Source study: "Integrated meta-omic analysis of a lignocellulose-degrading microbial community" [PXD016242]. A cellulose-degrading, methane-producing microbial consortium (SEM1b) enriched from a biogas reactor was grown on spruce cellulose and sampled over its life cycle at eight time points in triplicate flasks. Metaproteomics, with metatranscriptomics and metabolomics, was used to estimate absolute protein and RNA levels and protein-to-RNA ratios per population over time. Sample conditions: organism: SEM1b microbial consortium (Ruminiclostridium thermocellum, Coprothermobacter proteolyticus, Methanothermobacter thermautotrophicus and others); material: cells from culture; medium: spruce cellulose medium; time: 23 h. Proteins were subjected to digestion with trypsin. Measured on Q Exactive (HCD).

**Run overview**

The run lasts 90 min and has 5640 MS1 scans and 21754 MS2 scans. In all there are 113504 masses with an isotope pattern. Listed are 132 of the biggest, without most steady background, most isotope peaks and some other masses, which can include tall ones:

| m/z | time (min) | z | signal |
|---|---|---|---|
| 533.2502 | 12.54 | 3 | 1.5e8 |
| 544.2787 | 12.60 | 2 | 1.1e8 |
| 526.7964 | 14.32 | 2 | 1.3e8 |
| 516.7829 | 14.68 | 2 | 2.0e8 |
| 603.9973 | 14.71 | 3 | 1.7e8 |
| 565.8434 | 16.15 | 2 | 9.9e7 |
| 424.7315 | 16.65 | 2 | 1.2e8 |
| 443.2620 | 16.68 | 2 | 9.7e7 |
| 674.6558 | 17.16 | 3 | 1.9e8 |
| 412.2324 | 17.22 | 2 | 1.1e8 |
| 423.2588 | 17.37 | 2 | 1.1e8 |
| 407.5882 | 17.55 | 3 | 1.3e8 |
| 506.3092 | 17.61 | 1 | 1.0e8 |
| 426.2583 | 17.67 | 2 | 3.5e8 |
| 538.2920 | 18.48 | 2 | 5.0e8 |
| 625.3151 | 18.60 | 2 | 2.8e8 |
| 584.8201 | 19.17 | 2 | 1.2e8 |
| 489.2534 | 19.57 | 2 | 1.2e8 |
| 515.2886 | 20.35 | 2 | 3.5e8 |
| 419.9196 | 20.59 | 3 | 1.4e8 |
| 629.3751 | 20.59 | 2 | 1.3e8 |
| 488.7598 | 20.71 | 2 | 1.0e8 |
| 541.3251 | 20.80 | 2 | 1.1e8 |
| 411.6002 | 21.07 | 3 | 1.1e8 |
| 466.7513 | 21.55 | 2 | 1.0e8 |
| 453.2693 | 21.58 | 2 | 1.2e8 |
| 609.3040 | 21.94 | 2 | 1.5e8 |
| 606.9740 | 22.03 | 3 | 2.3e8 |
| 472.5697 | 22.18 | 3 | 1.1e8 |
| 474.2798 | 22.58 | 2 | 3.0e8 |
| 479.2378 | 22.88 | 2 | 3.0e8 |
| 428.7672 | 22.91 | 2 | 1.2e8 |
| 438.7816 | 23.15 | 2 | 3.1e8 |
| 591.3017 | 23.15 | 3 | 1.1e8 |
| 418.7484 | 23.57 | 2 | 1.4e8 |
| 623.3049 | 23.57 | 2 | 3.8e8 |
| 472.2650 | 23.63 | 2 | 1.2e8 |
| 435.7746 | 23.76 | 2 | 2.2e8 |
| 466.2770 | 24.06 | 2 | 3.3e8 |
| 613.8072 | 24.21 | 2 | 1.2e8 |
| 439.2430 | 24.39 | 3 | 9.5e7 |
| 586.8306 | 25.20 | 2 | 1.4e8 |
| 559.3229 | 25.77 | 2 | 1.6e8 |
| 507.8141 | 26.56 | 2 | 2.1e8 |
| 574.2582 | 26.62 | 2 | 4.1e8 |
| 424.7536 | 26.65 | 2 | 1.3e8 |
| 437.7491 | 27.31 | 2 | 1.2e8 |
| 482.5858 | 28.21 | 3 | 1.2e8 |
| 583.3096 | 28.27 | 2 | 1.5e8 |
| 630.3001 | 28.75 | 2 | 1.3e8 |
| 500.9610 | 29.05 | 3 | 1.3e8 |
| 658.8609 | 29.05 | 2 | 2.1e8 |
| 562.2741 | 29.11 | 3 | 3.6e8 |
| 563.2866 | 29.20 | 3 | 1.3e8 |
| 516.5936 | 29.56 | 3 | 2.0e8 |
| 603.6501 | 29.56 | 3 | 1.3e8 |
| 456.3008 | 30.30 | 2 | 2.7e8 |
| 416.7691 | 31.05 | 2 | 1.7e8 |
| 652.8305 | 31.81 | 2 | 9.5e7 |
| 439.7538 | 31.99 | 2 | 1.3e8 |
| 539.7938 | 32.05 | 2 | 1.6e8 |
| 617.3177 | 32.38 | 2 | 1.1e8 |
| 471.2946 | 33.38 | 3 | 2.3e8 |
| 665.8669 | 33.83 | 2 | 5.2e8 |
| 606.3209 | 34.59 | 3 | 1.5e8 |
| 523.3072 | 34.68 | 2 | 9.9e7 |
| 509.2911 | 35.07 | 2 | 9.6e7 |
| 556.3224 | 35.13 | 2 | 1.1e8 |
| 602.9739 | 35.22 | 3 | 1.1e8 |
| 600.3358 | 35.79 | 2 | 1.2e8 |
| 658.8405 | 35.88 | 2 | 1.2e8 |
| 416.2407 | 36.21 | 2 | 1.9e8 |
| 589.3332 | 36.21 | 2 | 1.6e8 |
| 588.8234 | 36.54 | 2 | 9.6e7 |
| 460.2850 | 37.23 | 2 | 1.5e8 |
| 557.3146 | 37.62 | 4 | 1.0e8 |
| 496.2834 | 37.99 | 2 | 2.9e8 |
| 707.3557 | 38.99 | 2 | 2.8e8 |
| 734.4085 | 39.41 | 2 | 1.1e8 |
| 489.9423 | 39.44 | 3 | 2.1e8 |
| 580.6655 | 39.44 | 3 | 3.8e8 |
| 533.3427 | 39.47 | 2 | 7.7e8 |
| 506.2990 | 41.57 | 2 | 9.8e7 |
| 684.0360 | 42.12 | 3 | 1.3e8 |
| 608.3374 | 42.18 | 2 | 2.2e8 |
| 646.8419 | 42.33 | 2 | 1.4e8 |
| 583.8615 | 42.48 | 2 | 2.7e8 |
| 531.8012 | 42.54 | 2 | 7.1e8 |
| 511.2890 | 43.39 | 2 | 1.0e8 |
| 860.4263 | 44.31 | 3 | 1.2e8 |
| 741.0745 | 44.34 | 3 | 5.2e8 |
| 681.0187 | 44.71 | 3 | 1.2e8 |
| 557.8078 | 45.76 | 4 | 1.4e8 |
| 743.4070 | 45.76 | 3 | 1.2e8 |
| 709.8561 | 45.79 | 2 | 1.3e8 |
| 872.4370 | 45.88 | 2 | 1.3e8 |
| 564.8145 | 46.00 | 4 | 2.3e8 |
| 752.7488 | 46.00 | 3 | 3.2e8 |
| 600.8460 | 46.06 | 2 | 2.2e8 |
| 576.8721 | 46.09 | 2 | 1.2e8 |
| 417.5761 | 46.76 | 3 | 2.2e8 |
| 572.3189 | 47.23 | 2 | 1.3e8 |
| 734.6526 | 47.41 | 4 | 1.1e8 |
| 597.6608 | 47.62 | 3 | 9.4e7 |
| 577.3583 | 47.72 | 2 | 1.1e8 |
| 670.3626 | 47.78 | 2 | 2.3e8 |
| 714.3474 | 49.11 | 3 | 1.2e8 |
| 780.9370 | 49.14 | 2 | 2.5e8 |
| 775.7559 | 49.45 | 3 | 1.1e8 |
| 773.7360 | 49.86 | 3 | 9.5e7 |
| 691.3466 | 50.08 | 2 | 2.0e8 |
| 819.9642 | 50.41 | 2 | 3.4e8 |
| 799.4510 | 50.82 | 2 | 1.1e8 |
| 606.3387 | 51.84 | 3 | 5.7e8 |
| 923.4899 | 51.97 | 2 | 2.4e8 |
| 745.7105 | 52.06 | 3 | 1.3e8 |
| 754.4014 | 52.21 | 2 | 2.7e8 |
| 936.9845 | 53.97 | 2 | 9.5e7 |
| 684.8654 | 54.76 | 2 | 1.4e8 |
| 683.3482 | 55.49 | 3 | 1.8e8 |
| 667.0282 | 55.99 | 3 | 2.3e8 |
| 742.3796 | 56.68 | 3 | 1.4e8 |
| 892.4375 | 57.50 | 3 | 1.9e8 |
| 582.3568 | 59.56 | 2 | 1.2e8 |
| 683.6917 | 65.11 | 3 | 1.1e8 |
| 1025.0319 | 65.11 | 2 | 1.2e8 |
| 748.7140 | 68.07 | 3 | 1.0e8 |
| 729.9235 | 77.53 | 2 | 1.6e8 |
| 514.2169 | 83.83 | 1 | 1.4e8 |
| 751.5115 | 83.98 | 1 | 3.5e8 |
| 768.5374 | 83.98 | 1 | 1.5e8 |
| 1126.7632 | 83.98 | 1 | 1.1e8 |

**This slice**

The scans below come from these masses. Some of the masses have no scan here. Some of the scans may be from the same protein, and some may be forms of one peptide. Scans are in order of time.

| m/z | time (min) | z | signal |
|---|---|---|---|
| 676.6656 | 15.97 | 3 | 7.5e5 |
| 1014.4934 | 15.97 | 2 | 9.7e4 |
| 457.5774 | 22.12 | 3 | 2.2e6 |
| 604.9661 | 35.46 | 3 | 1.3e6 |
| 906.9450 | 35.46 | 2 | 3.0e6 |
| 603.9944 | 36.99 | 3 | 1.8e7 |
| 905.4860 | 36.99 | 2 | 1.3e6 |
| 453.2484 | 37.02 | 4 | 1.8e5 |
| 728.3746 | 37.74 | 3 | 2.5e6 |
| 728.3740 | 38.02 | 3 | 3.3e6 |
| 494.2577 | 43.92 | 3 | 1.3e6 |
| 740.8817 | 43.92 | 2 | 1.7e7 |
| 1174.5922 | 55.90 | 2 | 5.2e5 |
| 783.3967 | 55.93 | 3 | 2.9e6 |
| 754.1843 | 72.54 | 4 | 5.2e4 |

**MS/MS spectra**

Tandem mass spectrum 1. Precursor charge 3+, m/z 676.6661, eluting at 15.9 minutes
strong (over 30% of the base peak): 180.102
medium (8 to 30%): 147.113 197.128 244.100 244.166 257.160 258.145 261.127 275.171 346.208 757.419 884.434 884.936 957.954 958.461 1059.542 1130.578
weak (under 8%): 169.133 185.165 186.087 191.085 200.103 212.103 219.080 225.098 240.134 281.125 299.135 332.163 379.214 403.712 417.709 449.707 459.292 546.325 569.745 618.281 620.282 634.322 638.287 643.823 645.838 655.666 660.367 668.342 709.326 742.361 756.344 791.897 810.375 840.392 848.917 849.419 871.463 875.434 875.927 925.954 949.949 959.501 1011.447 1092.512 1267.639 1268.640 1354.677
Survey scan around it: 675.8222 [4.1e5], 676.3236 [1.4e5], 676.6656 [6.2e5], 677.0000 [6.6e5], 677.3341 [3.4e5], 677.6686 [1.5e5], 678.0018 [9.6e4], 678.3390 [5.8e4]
Assignments: {"147.113": "y1 +K", "275.171": "y2 +Q", "346.208": "y3 +A", "459.292": "y4 +I", "546.325": "y5 +S", "660.367": "y6 +N", "757.419": "y7 +P", "379.214": "y7++", "871.463": "y8 +N", "1059.542": "y10 +TS", "1130.578": "y11 +A", "1267.639": "y12 +H", "634.322": "y12++", "1354.677": "y13 +S", "742.361": "y14++ +Q[Deamidated]", "791.897": "y15++ +V", "848.917": "y16++ +N", "884.434": "y17++ +A", "957.954": "y18++ +M[Oxidation]", "261.127": "b2 +IM[Oxidation]", "332.163": "b3 +A", "449.707": "b8++", "257.160": "y2-H2O", "258.145": "y2-NH3", "875.434": "y17-H2O++", "875.927": "y17-NH3++", "925.954": "y18-CH4SO++", "197.128": "b2-CH4SO", "186.087": "AN internal", "191.085": "M[Oxidation]A-CO internal", "200.103": "AQ internal", "212.103": "NP internal", "219.080": "M[Oxidation]A internal", "225.098": "SH internal", "281.125": "SNP-H2O internal", "299.135": "SNP internal", "849.419": "y16++ 13C", "884.936": "y17++ 13C", "958.461": "y18++ 13C", "1268.640": "y12 13C"}
Peptide candidates:
1. IM[Oxidation]ANVQ[Deamidated]SHATSNPNSIAQK (confidence 0.98)

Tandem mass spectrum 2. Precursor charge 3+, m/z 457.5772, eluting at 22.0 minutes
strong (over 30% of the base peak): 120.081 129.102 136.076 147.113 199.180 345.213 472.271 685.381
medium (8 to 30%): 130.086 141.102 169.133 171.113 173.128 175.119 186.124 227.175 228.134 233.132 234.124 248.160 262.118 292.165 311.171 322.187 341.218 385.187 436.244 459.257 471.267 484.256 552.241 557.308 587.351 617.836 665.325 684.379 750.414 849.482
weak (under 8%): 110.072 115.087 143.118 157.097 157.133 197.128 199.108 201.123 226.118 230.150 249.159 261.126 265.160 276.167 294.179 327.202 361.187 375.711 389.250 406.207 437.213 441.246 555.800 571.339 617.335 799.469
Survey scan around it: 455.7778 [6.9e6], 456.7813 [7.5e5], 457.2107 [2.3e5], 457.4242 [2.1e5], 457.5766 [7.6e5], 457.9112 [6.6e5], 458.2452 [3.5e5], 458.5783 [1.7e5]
Assignments: {"147.113": "y1 +K", "248.160": "y2 +T", "345.213": "y3 +P", "459.257": "y4 +N", "587.351": "y5 +K", "294.179": "y5++", "750.414": "y6 +Y", "375.711": "y6++", "849.482": "y7 +V", "555.800": "y9++ +NF", "261.126": "b2 +M[Oxidation]I", "129.102": "y1-H2O", "130.086": "y1-NH3", "230.150": "y2-H2O", "327.202": "y3-H2O", "441.246": "y4-H2O", "197.128": "b2-CH4SO", "311.171": "b3-CH4SO", "557.308": "b5-CH4SO", "233.132": "a2", "436.244": "precursor-CH4SO+++", "361.187": "NFV internal", "406.207": "YKN internal", "120.081": "immonium F", "136.076": "immonium Y"}
Peptide candidates:
1. M[Oxidation]INFVYKNPTK (confidence 0.99)

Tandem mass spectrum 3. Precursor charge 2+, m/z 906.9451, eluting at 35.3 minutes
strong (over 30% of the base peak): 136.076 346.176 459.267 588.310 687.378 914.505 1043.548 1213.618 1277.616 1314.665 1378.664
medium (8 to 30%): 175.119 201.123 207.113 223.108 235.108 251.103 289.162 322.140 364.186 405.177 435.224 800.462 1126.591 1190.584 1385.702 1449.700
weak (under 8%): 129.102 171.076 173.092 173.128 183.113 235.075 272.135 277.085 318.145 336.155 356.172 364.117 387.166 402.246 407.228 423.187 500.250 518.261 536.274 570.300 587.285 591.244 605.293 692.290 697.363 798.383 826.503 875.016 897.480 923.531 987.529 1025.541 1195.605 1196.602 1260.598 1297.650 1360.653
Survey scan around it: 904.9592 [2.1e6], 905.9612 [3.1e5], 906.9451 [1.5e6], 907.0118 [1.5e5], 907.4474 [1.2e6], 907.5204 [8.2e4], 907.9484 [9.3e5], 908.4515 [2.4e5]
Assignments: {"175.119": "y1 +R", "289.162": "y2 +N", "402.246": "y3 +L", "459.267": "y4 +G", "588.310": "y5 +E", "687.378": "y6 +V", "800.462": "y7 +I", "914.505": "y8 +N", "1043.548": "y9 +E", "1190.584": "y10 +M[Oxidation]", "1277.616": "y11 +S", "1378.664": "y12 +T", "1449.700": "y13 +A", "201.123": "b2 +LS", "364.186": "b3 +Y", "435.224": "b4 +A", "536.274": "b5 +T", "272.135": "y2-NH3", "570.300": "y5-H2O", "897.480": "y8-NH3", "1025.541": "y9-H2O", "1126.591": "y10-CH4SO", "587.285": "y10-NH3++", "1213.618": "y11-CH4SO", "1260.598": "y11-NH3", "1314.665": "y12-CH4SO", "1360.653": "y12-H2O", "1385.702": "y13-CH4SO", "183.113": "b2-H2O", "346.176": "b3-H2O", "518.261": "b5-H2O", "605.293": "b6-H2O", "173.128": "a2", "407.228": "a4", "173.092": "AT internal", "207.113": "YA-CO internal", "223.108": "SY-CO internal", "235.075": "SM[Oxidation] internal", "235.108": "YA internal", "251.103": "SY internal", "277.085": "M[Oxidation]E internal", "318.145": "YAT-H2O internal", "322.140": "SYA internal", "336.155": "YAT internal", "364.117": "SM[Oxidation]E internal", "423.187": "SYAT internal", "136.076": "immonium Y"}
Peptide candidates:
1. LSYATSM[Oxidation]ENIVEGLNR (confidence 0.99)

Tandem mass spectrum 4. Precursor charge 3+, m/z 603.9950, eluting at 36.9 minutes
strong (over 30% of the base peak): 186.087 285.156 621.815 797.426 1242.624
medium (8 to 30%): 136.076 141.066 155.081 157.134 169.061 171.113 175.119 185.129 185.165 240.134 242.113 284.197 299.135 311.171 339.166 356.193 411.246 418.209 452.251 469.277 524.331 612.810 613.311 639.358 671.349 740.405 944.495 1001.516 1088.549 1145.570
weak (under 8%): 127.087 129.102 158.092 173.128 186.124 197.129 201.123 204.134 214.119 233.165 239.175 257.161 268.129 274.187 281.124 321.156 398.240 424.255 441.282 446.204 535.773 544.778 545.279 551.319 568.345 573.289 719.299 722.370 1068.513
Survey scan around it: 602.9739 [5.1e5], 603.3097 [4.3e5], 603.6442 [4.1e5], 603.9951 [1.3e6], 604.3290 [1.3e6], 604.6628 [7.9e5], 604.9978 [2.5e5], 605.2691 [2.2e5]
Assignments: {"175.119": "y1 +R", "274.187": "y2 +V", "411.246": "y3 +H", "524.331": "y4 +I", "639.358": "y5 +D", "740.405": "y6 +T", "797.426": "y7 +G", "944.495": "y8 +F", "1001.516": "y9 +G", "1088.549": "y10 +S", "544.778": "y10++", "1145.570": "y11 +G", "573.289": "y11++", "1242.624": "y12 +P", "621.815": "y12++", "671.349": "y13++ +V", "186.087": "b2 +AN", "285.156": "b3 +V", "356.193": "b4 +A", "469.277": "b5 +L", "568.345": "b6 +V", "535.773": "y10-H2O++", "612.810": "y12-H2O++", "169.061": "b2-NH3", "268.129": "b3-NH3", "339.166": "b4-NH3", "452.251": "b5-NH3", "551.319": "b6-NH3", "158.092": "a2", "257.161": "a3", "441.282": "a5", "127.087": "PG-CO internal", "155.081": "PG internal", "157.134": "AL-CO internal", "171.113": "VA internal", "185.129": "AL internal", "186.124": "NV-CO internal", "197.129": "VP internal", "214.119": "NV internal", "242.113": "PGS internal", "284.197": "VAL internal", "299.135": "PGSG internal", "398.240": "NVAL internal", "446.204": "PGSGF internal", "545.279": "y10++ 13C", "613.311": "y12-H2O++ 13C"}
Peptide candidates:
1. ANVALVPGSGFGTDIHVR (confidence 0.99)

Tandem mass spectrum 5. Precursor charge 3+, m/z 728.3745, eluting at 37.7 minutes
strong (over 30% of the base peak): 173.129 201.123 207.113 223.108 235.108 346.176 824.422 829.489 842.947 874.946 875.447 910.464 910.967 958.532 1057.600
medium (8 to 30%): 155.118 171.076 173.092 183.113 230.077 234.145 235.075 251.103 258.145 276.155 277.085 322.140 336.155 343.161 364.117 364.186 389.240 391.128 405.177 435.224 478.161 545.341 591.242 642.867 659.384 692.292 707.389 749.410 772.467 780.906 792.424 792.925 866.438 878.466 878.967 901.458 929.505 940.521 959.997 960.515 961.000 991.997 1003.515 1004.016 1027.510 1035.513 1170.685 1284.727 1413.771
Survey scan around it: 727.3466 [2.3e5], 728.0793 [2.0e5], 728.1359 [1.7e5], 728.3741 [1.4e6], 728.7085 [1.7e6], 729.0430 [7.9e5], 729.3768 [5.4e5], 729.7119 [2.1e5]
Relative to scan 3, this peptide measures about 370.23 Da heavier. The peaks in common include scan 3's b2, b3 and b4. Shifted by that mass: scan 3's y1 to 545.341 (y4 here), y2 to 659.384 (y5 here), y3 to 772.467 (y6 here), y4 to 829.489 (y7 here), y5 to 958.532 (y8 here).
Assignments: {"276.155": "y2 +EK", "389.240": "y3 +I", "545.341": "y4 +R", "659.384": "y5 +N", "772.467": "y6 +L", "829.489": "y7 +G", "958.532": "y8 +E", "1057.600": "y9 +V", "1170.685": "y10 +I", "1284.727": "y11 +N", "642.867": "y11++", "1413.771": "y12 +E", "707.389": "y12++", "780.906": "y13++ +M[Oxidation]", "824.422": "y14++ +S", "874.946": "y15++ +T", "910.464": "y16++ +A", "991.997": "y17++ +Y", "1035.513": "y18++ +S", "201.123": "b2 +LS", "364.186": "b3 +Y", "435.224": "b4 +A", "258.145": "y2-H2O", "940.521": "y8-H2O", "792.424": "y14-CH4SO++", "842.947": "y15-CH4SO++", "866.438": "y15-NH3++", "878.466": "y16-CH4SO++", "901.458": "y16-H2O++", "959.997": "y17-CH4SO++", "1003.515": "y18-CH4SO++", "183.113": "b2-H2O", "346.176": "b3-H2O", "173.129": "a2", "173.092": "AT internal", "207.113": "YA-CO internal", "223.108": "SY-CO internal", "235.075": "SM[Oxidation] internal", "235.108": "YA internal", "251.103": "SY internal", "277.085": "M[Oxidation]E internal", "322.140": "SYA internal", "336.155": "YAT internal", "364.117": "SM[Oxidation]E internal", "391.128": "M[Oxidation]EN internal", "478.161": "SM[Oxidation]EN internal", "792.925": "y14-CH4SO++ 13C", "875.447": "y15++ 13C", "878.967": "y16-CH4SO++ 13C", "910.967": "y16++ 13C", "1004.016": "y18-CH4SO++ 13C"}
Peptide candidates:
1. LSYATSM[Oxidation]ENIVEGLNRIEK (confidence 0.99)

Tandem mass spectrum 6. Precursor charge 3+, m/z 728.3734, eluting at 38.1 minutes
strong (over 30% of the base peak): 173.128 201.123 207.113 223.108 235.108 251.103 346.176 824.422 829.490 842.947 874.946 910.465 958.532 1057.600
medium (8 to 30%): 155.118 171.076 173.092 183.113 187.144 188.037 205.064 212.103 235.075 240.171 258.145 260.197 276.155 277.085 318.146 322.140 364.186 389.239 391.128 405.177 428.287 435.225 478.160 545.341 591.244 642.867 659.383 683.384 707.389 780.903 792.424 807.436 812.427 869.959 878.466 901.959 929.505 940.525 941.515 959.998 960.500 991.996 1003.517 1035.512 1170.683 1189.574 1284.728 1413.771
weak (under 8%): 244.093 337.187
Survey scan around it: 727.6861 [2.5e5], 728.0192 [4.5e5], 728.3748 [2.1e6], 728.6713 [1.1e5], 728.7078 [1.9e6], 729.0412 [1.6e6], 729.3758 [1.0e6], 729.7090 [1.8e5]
Same precursor as scan 5 and at about the same time. The peaks in common include that scan's y12, y12++, y13++, y14++, y15++, y16++, y17++ and y18++.
Assignments: {"276.155": "y2 +EK", "389.239": "y3 +I", "545.341": "y4 +R", "659.383": "y5 +N", "829.490": "y7 +GL", "958.532": "y8 +E", "1057.600": "y9 +V", "1170.683": "y10 +I", "1284.728": "y11 +N", "642.867": "y11++", "1413.771": "y12 +E", "707.389": "y12++", "780.903": "y13++ +M[Oxidation]", "824.422": "y14++ +S", "874.946": "y15++ +T", "910.465": "y16++ +A", "991.996": "y17++ +Y", "1035.512": "y18++ +S", "201.123": "b2 +LS", "364.186": "b3 +Y", "435.225": "b4 +A", "258.145": "y2-H2O", "940.525": "y8-H2O", "792.424": "y14-CH4SO++", "842.947": "y15-CH4SO++", "878.466": "y16-CH4SO++", "901.959": "y16-NH3++", "959.998": "y17-CH4SO++", "1003.517": "y18-CH4SO++", "183.113": "b2-H2O", "346.176": "b3-H2O", "173.128": "a2", "173.092": "AT internal", "207.113": "YA-CO internal", "223.108": "SY-CO internal", "235.075": "SM[Oxidation] internal", "235.108": "YA internal", "244.093": "EN internal", "251.103": "SY internal", "277.085": "M[Oxidation]E internal", "322.140": "SYA internal", "391.128": "M[Oxidation]EN internal", "478.160": "SM[Oxidation]EN internal", "960.500": "y17-CH4SO++ 13C"}
Peptide candidates:
1. LSYATSM[Oxidation]ENIVEGLNRIEK (confidence 0.99)

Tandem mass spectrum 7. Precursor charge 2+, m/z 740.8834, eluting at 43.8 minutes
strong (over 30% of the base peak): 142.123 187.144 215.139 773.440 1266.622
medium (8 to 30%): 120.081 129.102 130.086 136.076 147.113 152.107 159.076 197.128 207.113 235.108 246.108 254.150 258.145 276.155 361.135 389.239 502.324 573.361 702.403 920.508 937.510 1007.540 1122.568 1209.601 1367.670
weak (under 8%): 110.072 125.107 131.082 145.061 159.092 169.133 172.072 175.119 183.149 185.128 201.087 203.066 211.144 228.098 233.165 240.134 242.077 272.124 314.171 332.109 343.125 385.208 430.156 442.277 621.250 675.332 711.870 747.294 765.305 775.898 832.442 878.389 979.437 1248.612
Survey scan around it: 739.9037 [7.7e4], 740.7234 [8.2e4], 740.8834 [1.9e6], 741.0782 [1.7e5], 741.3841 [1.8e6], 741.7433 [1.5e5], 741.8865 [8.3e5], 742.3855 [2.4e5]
Assignments: {"147.113": "y1 +K", "276.155": "y2 +E", "389.239": "y3 +L", "502.324": "y4 +L", "573.361": "y5 +A", "702.403": "y6 +E", "773.440": "y7 +A", "920.508": "y8 +F", "1007.540": "y9 +S", "1122.568": "y10 +D", "1209.601": "y11 +S", "1266.622": "y12 +G", "1367.670": "y13 +T", "215.139": "b2 +IT", "979.437": "b10", "129.102": "y1-H2O", "130.086": "y1-NH3", "258.145": "y2-H2O", "1248.612": "y12-H2O", "675.332": "y13-H2O++", "197.128": "b2-H2O", "254.150": "b3-H2O", "187.144": "a2", "131.082": "TG-CO internal", "145.061": "GS internal", "159.076": "TG internal", "185.128": "AL internal", "201.087": "AE internal", "203.066": "SD internal", "207.113": "SF-CO internal", "228.098": "TGS-H2O internal", "235.108": "SF internal", "246.108": "TGS internal", "272.124": "AEA internal", "314.171": "EAL internal", "361.135": "TGSD internal", "385.208": "AEAL internal", "120.081": "immonium F"}
Peptide candidates:
1. ITGSDSFAEALLEK (confidence 0.99)

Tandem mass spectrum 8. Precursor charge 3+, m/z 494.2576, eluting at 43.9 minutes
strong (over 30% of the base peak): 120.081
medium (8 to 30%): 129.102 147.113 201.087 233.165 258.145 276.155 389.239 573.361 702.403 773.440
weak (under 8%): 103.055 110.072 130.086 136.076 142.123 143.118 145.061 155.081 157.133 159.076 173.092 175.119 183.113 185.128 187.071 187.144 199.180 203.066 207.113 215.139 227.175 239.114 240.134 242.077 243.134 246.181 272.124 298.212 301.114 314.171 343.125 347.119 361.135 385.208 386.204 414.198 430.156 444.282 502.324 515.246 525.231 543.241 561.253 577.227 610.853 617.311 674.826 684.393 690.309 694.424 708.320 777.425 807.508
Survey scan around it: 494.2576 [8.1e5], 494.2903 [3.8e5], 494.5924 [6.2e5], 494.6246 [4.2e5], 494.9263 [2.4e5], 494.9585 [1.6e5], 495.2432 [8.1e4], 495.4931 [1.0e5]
Same neutral mass as scan 7, in a different charge state and at about the same time. The peaks in common include scan 7's b2, y1, y2, y3, y4, y5, y6 and y7.
Assignments: {"147.113": "y1 +K", "276.155": "y2 +E", "389.239": "y3 +L", "502.324": "y4 +L", "573.361": "y5 +A", "702.403": "y6 +E", "773.440": "y7 +A", "215.139": "b2 +IT", "561.253": "b6", "708.320": "b7 +F", "129.102": "y1-H2O", "130.086": "y1-NH3", "258.145": "y2-H2O", "684.393": "y6-H2O", "543.241": "b6-H2O", "690.309": "b7-H2O", "187.144": "a2", "145.061": "GS internal", "157.133": "AL-CO internal", "159.076": "TG internal", "173.092": "AE-CO internal", "185.128": "AL internal", "199.180": "LL-CO internal", "201.087": "AE internal", "203.066": "SD internal", "227.175": "LL internal", "243.134": "LE internal", "272.124": "AEA internal", "298.212": "ALL internal", "314.171": "EAL internal", "347.119": "GSDS internal", "361.135": "TGSD internal", "385.208": "AEAL internal", "120.081": "immonium F"}
Peptide candidates:
1. ITGSDSFAEALLEK (confidence 0.99)

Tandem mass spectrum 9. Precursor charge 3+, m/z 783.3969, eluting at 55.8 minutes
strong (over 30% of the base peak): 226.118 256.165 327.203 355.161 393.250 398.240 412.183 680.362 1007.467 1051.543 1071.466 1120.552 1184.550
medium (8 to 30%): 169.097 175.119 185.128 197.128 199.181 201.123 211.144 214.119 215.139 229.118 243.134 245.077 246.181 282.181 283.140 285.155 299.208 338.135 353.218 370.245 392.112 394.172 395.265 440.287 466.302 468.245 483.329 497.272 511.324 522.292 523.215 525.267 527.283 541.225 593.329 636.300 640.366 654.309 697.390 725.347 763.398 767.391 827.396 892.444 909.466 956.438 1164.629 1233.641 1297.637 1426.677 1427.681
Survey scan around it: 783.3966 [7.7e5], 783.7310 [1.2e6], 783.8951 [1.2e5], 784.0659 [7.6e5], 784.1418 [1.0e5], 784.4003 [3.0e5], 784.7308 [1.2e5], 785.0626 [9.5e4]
Assignments: {"246.181": "y2 +VK", "393.250": "y3 +F", "197.128": "y3++", "522.292": "y4 +E", "593.329": "y5 +A", "680.362": "y6 +S", "827.396": "y7 +M[Oxidation]", "956.438": "y8 +E", "1071.466": "y9 +D", "1184.550": "y10 +I", "1297.637": "y11 +I", "1426.677": "y12 +E", "256.165": "b3 +AAL", "327.203": "b4 +A", "398.240": "b5 +A", "511.324": "b6 +L", "640.366": "b7 +E", "697.390": "b8 +G", "1051.543": "b11 +PQE", "1164.629": "b12 +I", "763.398": "y7-CH4SO", "892.444": "y8-CH4SO", "1007.467": "y9-CH4SO", "1120.552": "y10-CH4SO", "1233.641": "y11-CH4SO", "299.208": "a4", "370.245": "a5", "483.329": "a6", "185.128": "AL internal", "201.123": "ID-CO internal", "215.139": "LE-CO internal", "226.118": "PQ internal", "229.118": "ID internal", "243.134": "LE internal", "245.077": "DE internal", "283.140": "GPQ internal", "355.161": "PQE internal", "392.112": "DEM[Oxidation] internal", "412.183": "EGPQ internal", "468.245": "PQEI internal", "1427.681": "y12 13C"}
Peptide candidates:
1. AALAALEGPQEIIDEM[Oxidation]SAEFVK (confidence 0.99)

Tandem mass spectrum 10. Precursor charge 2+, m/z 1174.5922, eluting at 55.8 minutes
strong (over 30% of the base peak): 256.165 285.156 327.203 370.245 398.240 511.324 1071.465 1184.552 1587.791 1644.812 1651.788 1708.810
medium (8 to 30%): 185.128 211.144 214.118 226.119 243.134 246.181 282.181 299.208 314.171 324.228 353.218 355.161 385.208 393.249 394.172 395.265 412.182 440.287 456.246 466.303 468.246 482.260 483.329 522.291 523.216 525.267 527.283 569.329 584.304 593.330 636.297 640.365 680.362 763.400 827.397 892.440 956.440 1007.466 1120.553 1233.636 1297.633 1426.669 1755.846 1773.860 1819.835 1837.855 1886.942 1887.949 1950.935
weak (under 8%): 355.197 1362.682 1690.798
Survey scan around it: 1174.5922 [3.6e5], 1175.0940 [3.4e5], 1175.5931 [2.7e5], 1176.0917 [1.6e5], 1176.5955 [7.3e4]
Same neutral mass as scan 9, at another charge and at about the same time. Recurring here: scan 9's y5, y6, y7, y8, y9, y10, y11 and y12.
Assignments: {"246.181": "y2 +VK", "393.249": "y3 +F", "522.291": "y4 +E", "593.330": "y5 +A", "680.362": "y6 +S", "827.397": "y7 +M[Oxidation]", "956.440": "y8 +E", "1071.465": "y9 +D", "1184.552": "y10 +I", "1297.633": "y11 +I", "1426.669": "y12 +E", "1651.788": "y14 +PQ", "1708.810": "y15 +G", "1837.855": "y16 +E", "1950.935": "y17 +L", "256.165": "b3 +AAL", "327.203": "b4 +A", "398.240": "b5 +A", "511.324": "b6 +L", "640.365": "b7 +E", "1755.846": "b17", "763.400": "y7-CH4SO", "892.440": "y8-CH4SO", "1007.466": "y9-CH4SO", "1120.553": "y10-CH4SO", "1233.636": "y11-CH4SO", "1362.682": "y12-CH4SO", "1587.791": "y14-CH4SO", "1644.812": "y15-CH4SO", "1690.798": "y15-H2O", "1773.860": "y16-CH4SO", "1819.835": "y16-H2O", "1886.942": "y17-CH4SO", "299.208": "a4", "370.245": "a5", "483.329": "a6", "185.128": "AL internal", "226.119": "PQ internal", "243.134": "LE internal", "314.171": "ALE internal", "355.161": "PQE internal", "385.208": "AALE internal", "412.182": "EGPQ internal", "468.246": "PQEI internal", "1887.949": "y17-CH4SO 13C"}
Peptide candidates:
1. AALAALEGPQEIIDEM[Oxidation]SAEFVK (confidence 0.99)

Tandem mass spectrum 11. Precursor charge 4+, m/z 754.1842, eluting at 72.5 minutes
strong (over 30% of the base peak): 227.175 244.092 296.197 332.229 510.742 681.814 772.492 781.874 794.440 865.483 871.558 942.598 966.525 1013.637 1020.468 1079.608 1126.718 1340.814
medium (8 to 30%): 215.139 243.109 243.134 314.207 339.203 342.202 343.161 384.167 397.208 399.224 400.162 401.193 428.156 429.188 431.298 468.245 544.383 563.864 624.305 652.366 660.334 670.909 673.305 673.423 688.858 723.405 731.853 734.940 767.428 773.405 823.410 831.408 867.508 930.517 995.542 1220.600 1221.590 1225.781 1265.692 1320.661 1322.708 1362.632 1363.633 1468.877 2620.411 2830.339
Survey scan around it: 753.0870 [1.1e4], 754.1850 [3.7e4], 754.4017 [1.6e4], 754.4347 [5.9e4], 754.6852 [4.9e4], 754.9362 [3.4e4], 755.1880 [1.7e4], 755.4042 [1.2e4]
Assignments: nothing assigned
Peptide candidates: no peptide assigned

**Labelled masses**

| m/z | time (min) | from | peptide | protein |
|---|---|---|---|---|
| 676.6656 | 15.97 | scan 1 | IM[Oxidation]ANVQ[Deamidated]SHATSNPNSIAQK | Aminotransferase (A3DDG1) |
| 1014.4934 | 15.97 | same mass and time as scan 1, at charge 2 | IM[Oxidation]ANVQ[Deamidated]SHATSNPNSIAQK | Aminotransferase (A3DDG1) |
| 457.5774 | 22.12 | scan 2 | M[Oxidation]INFVYKNPTK | Iron-containing alcohol dehydrogenase (A3DBL3) |
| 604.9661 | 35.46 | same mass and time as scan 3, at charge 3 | LSYATSM[Oxidation]ENIVEGLNR | Aminotransferase (A3DDG1) |
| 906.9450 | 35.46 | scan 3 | LSYATSM[Oxidation]ENIVEGLNR | Aminotransferase (A3DDG1) |
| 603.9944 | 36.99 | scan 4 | ANVALVPGSGFGTDIHVR | Aminotransferase (A3DDG1) |
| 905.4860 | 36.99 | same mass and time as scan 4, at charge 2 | ANVALVPGSGFGTDIHVR | Aminotransferase (A3DDG1) |
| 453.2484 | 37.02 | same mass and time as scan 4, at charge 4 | ANVALVPGSGFGTDIHVR | Aminotransferase (A3DDG1) |
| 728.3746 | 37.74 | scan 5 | LSYATSM[Oxidation]ENIVEGLNRIEK | Aminotransferase (A3DDG1) |
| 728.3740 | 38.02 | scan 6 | LSYATSM[Oxidation]ENIVEGLNRIEK | Aminotransferase (A3DDG1) |
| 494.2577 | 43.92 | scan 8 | ITGSDSFAEALLEK | Aminotransferase (A3DDG1) |
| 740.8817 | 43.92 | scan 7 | ITGSDSFAEALLEK | Aminotransferase (A3DDG1) |
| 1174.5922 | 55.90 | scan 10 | AALAALEGPQEIIDEM[Oxidation]SAEFVK | Aminotransferase (A3DDG1) |
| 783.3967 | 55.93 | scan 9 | AALAALEGPQEIIDEM[Oxidation]SAEFVK | Aminotransferase (A3DDG1) |
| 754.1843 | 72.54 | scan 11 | not assigned | - |

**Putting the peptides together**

- Scans 1, 3, 4, 5, 6, 7, 8, 9 and 10: 6 peptides of Aminotransferase (Cthe_0755, A3DDG1, Acetivibrio thermocellus). These scans cover residues 258-298 and 341-391 of its 395 residues.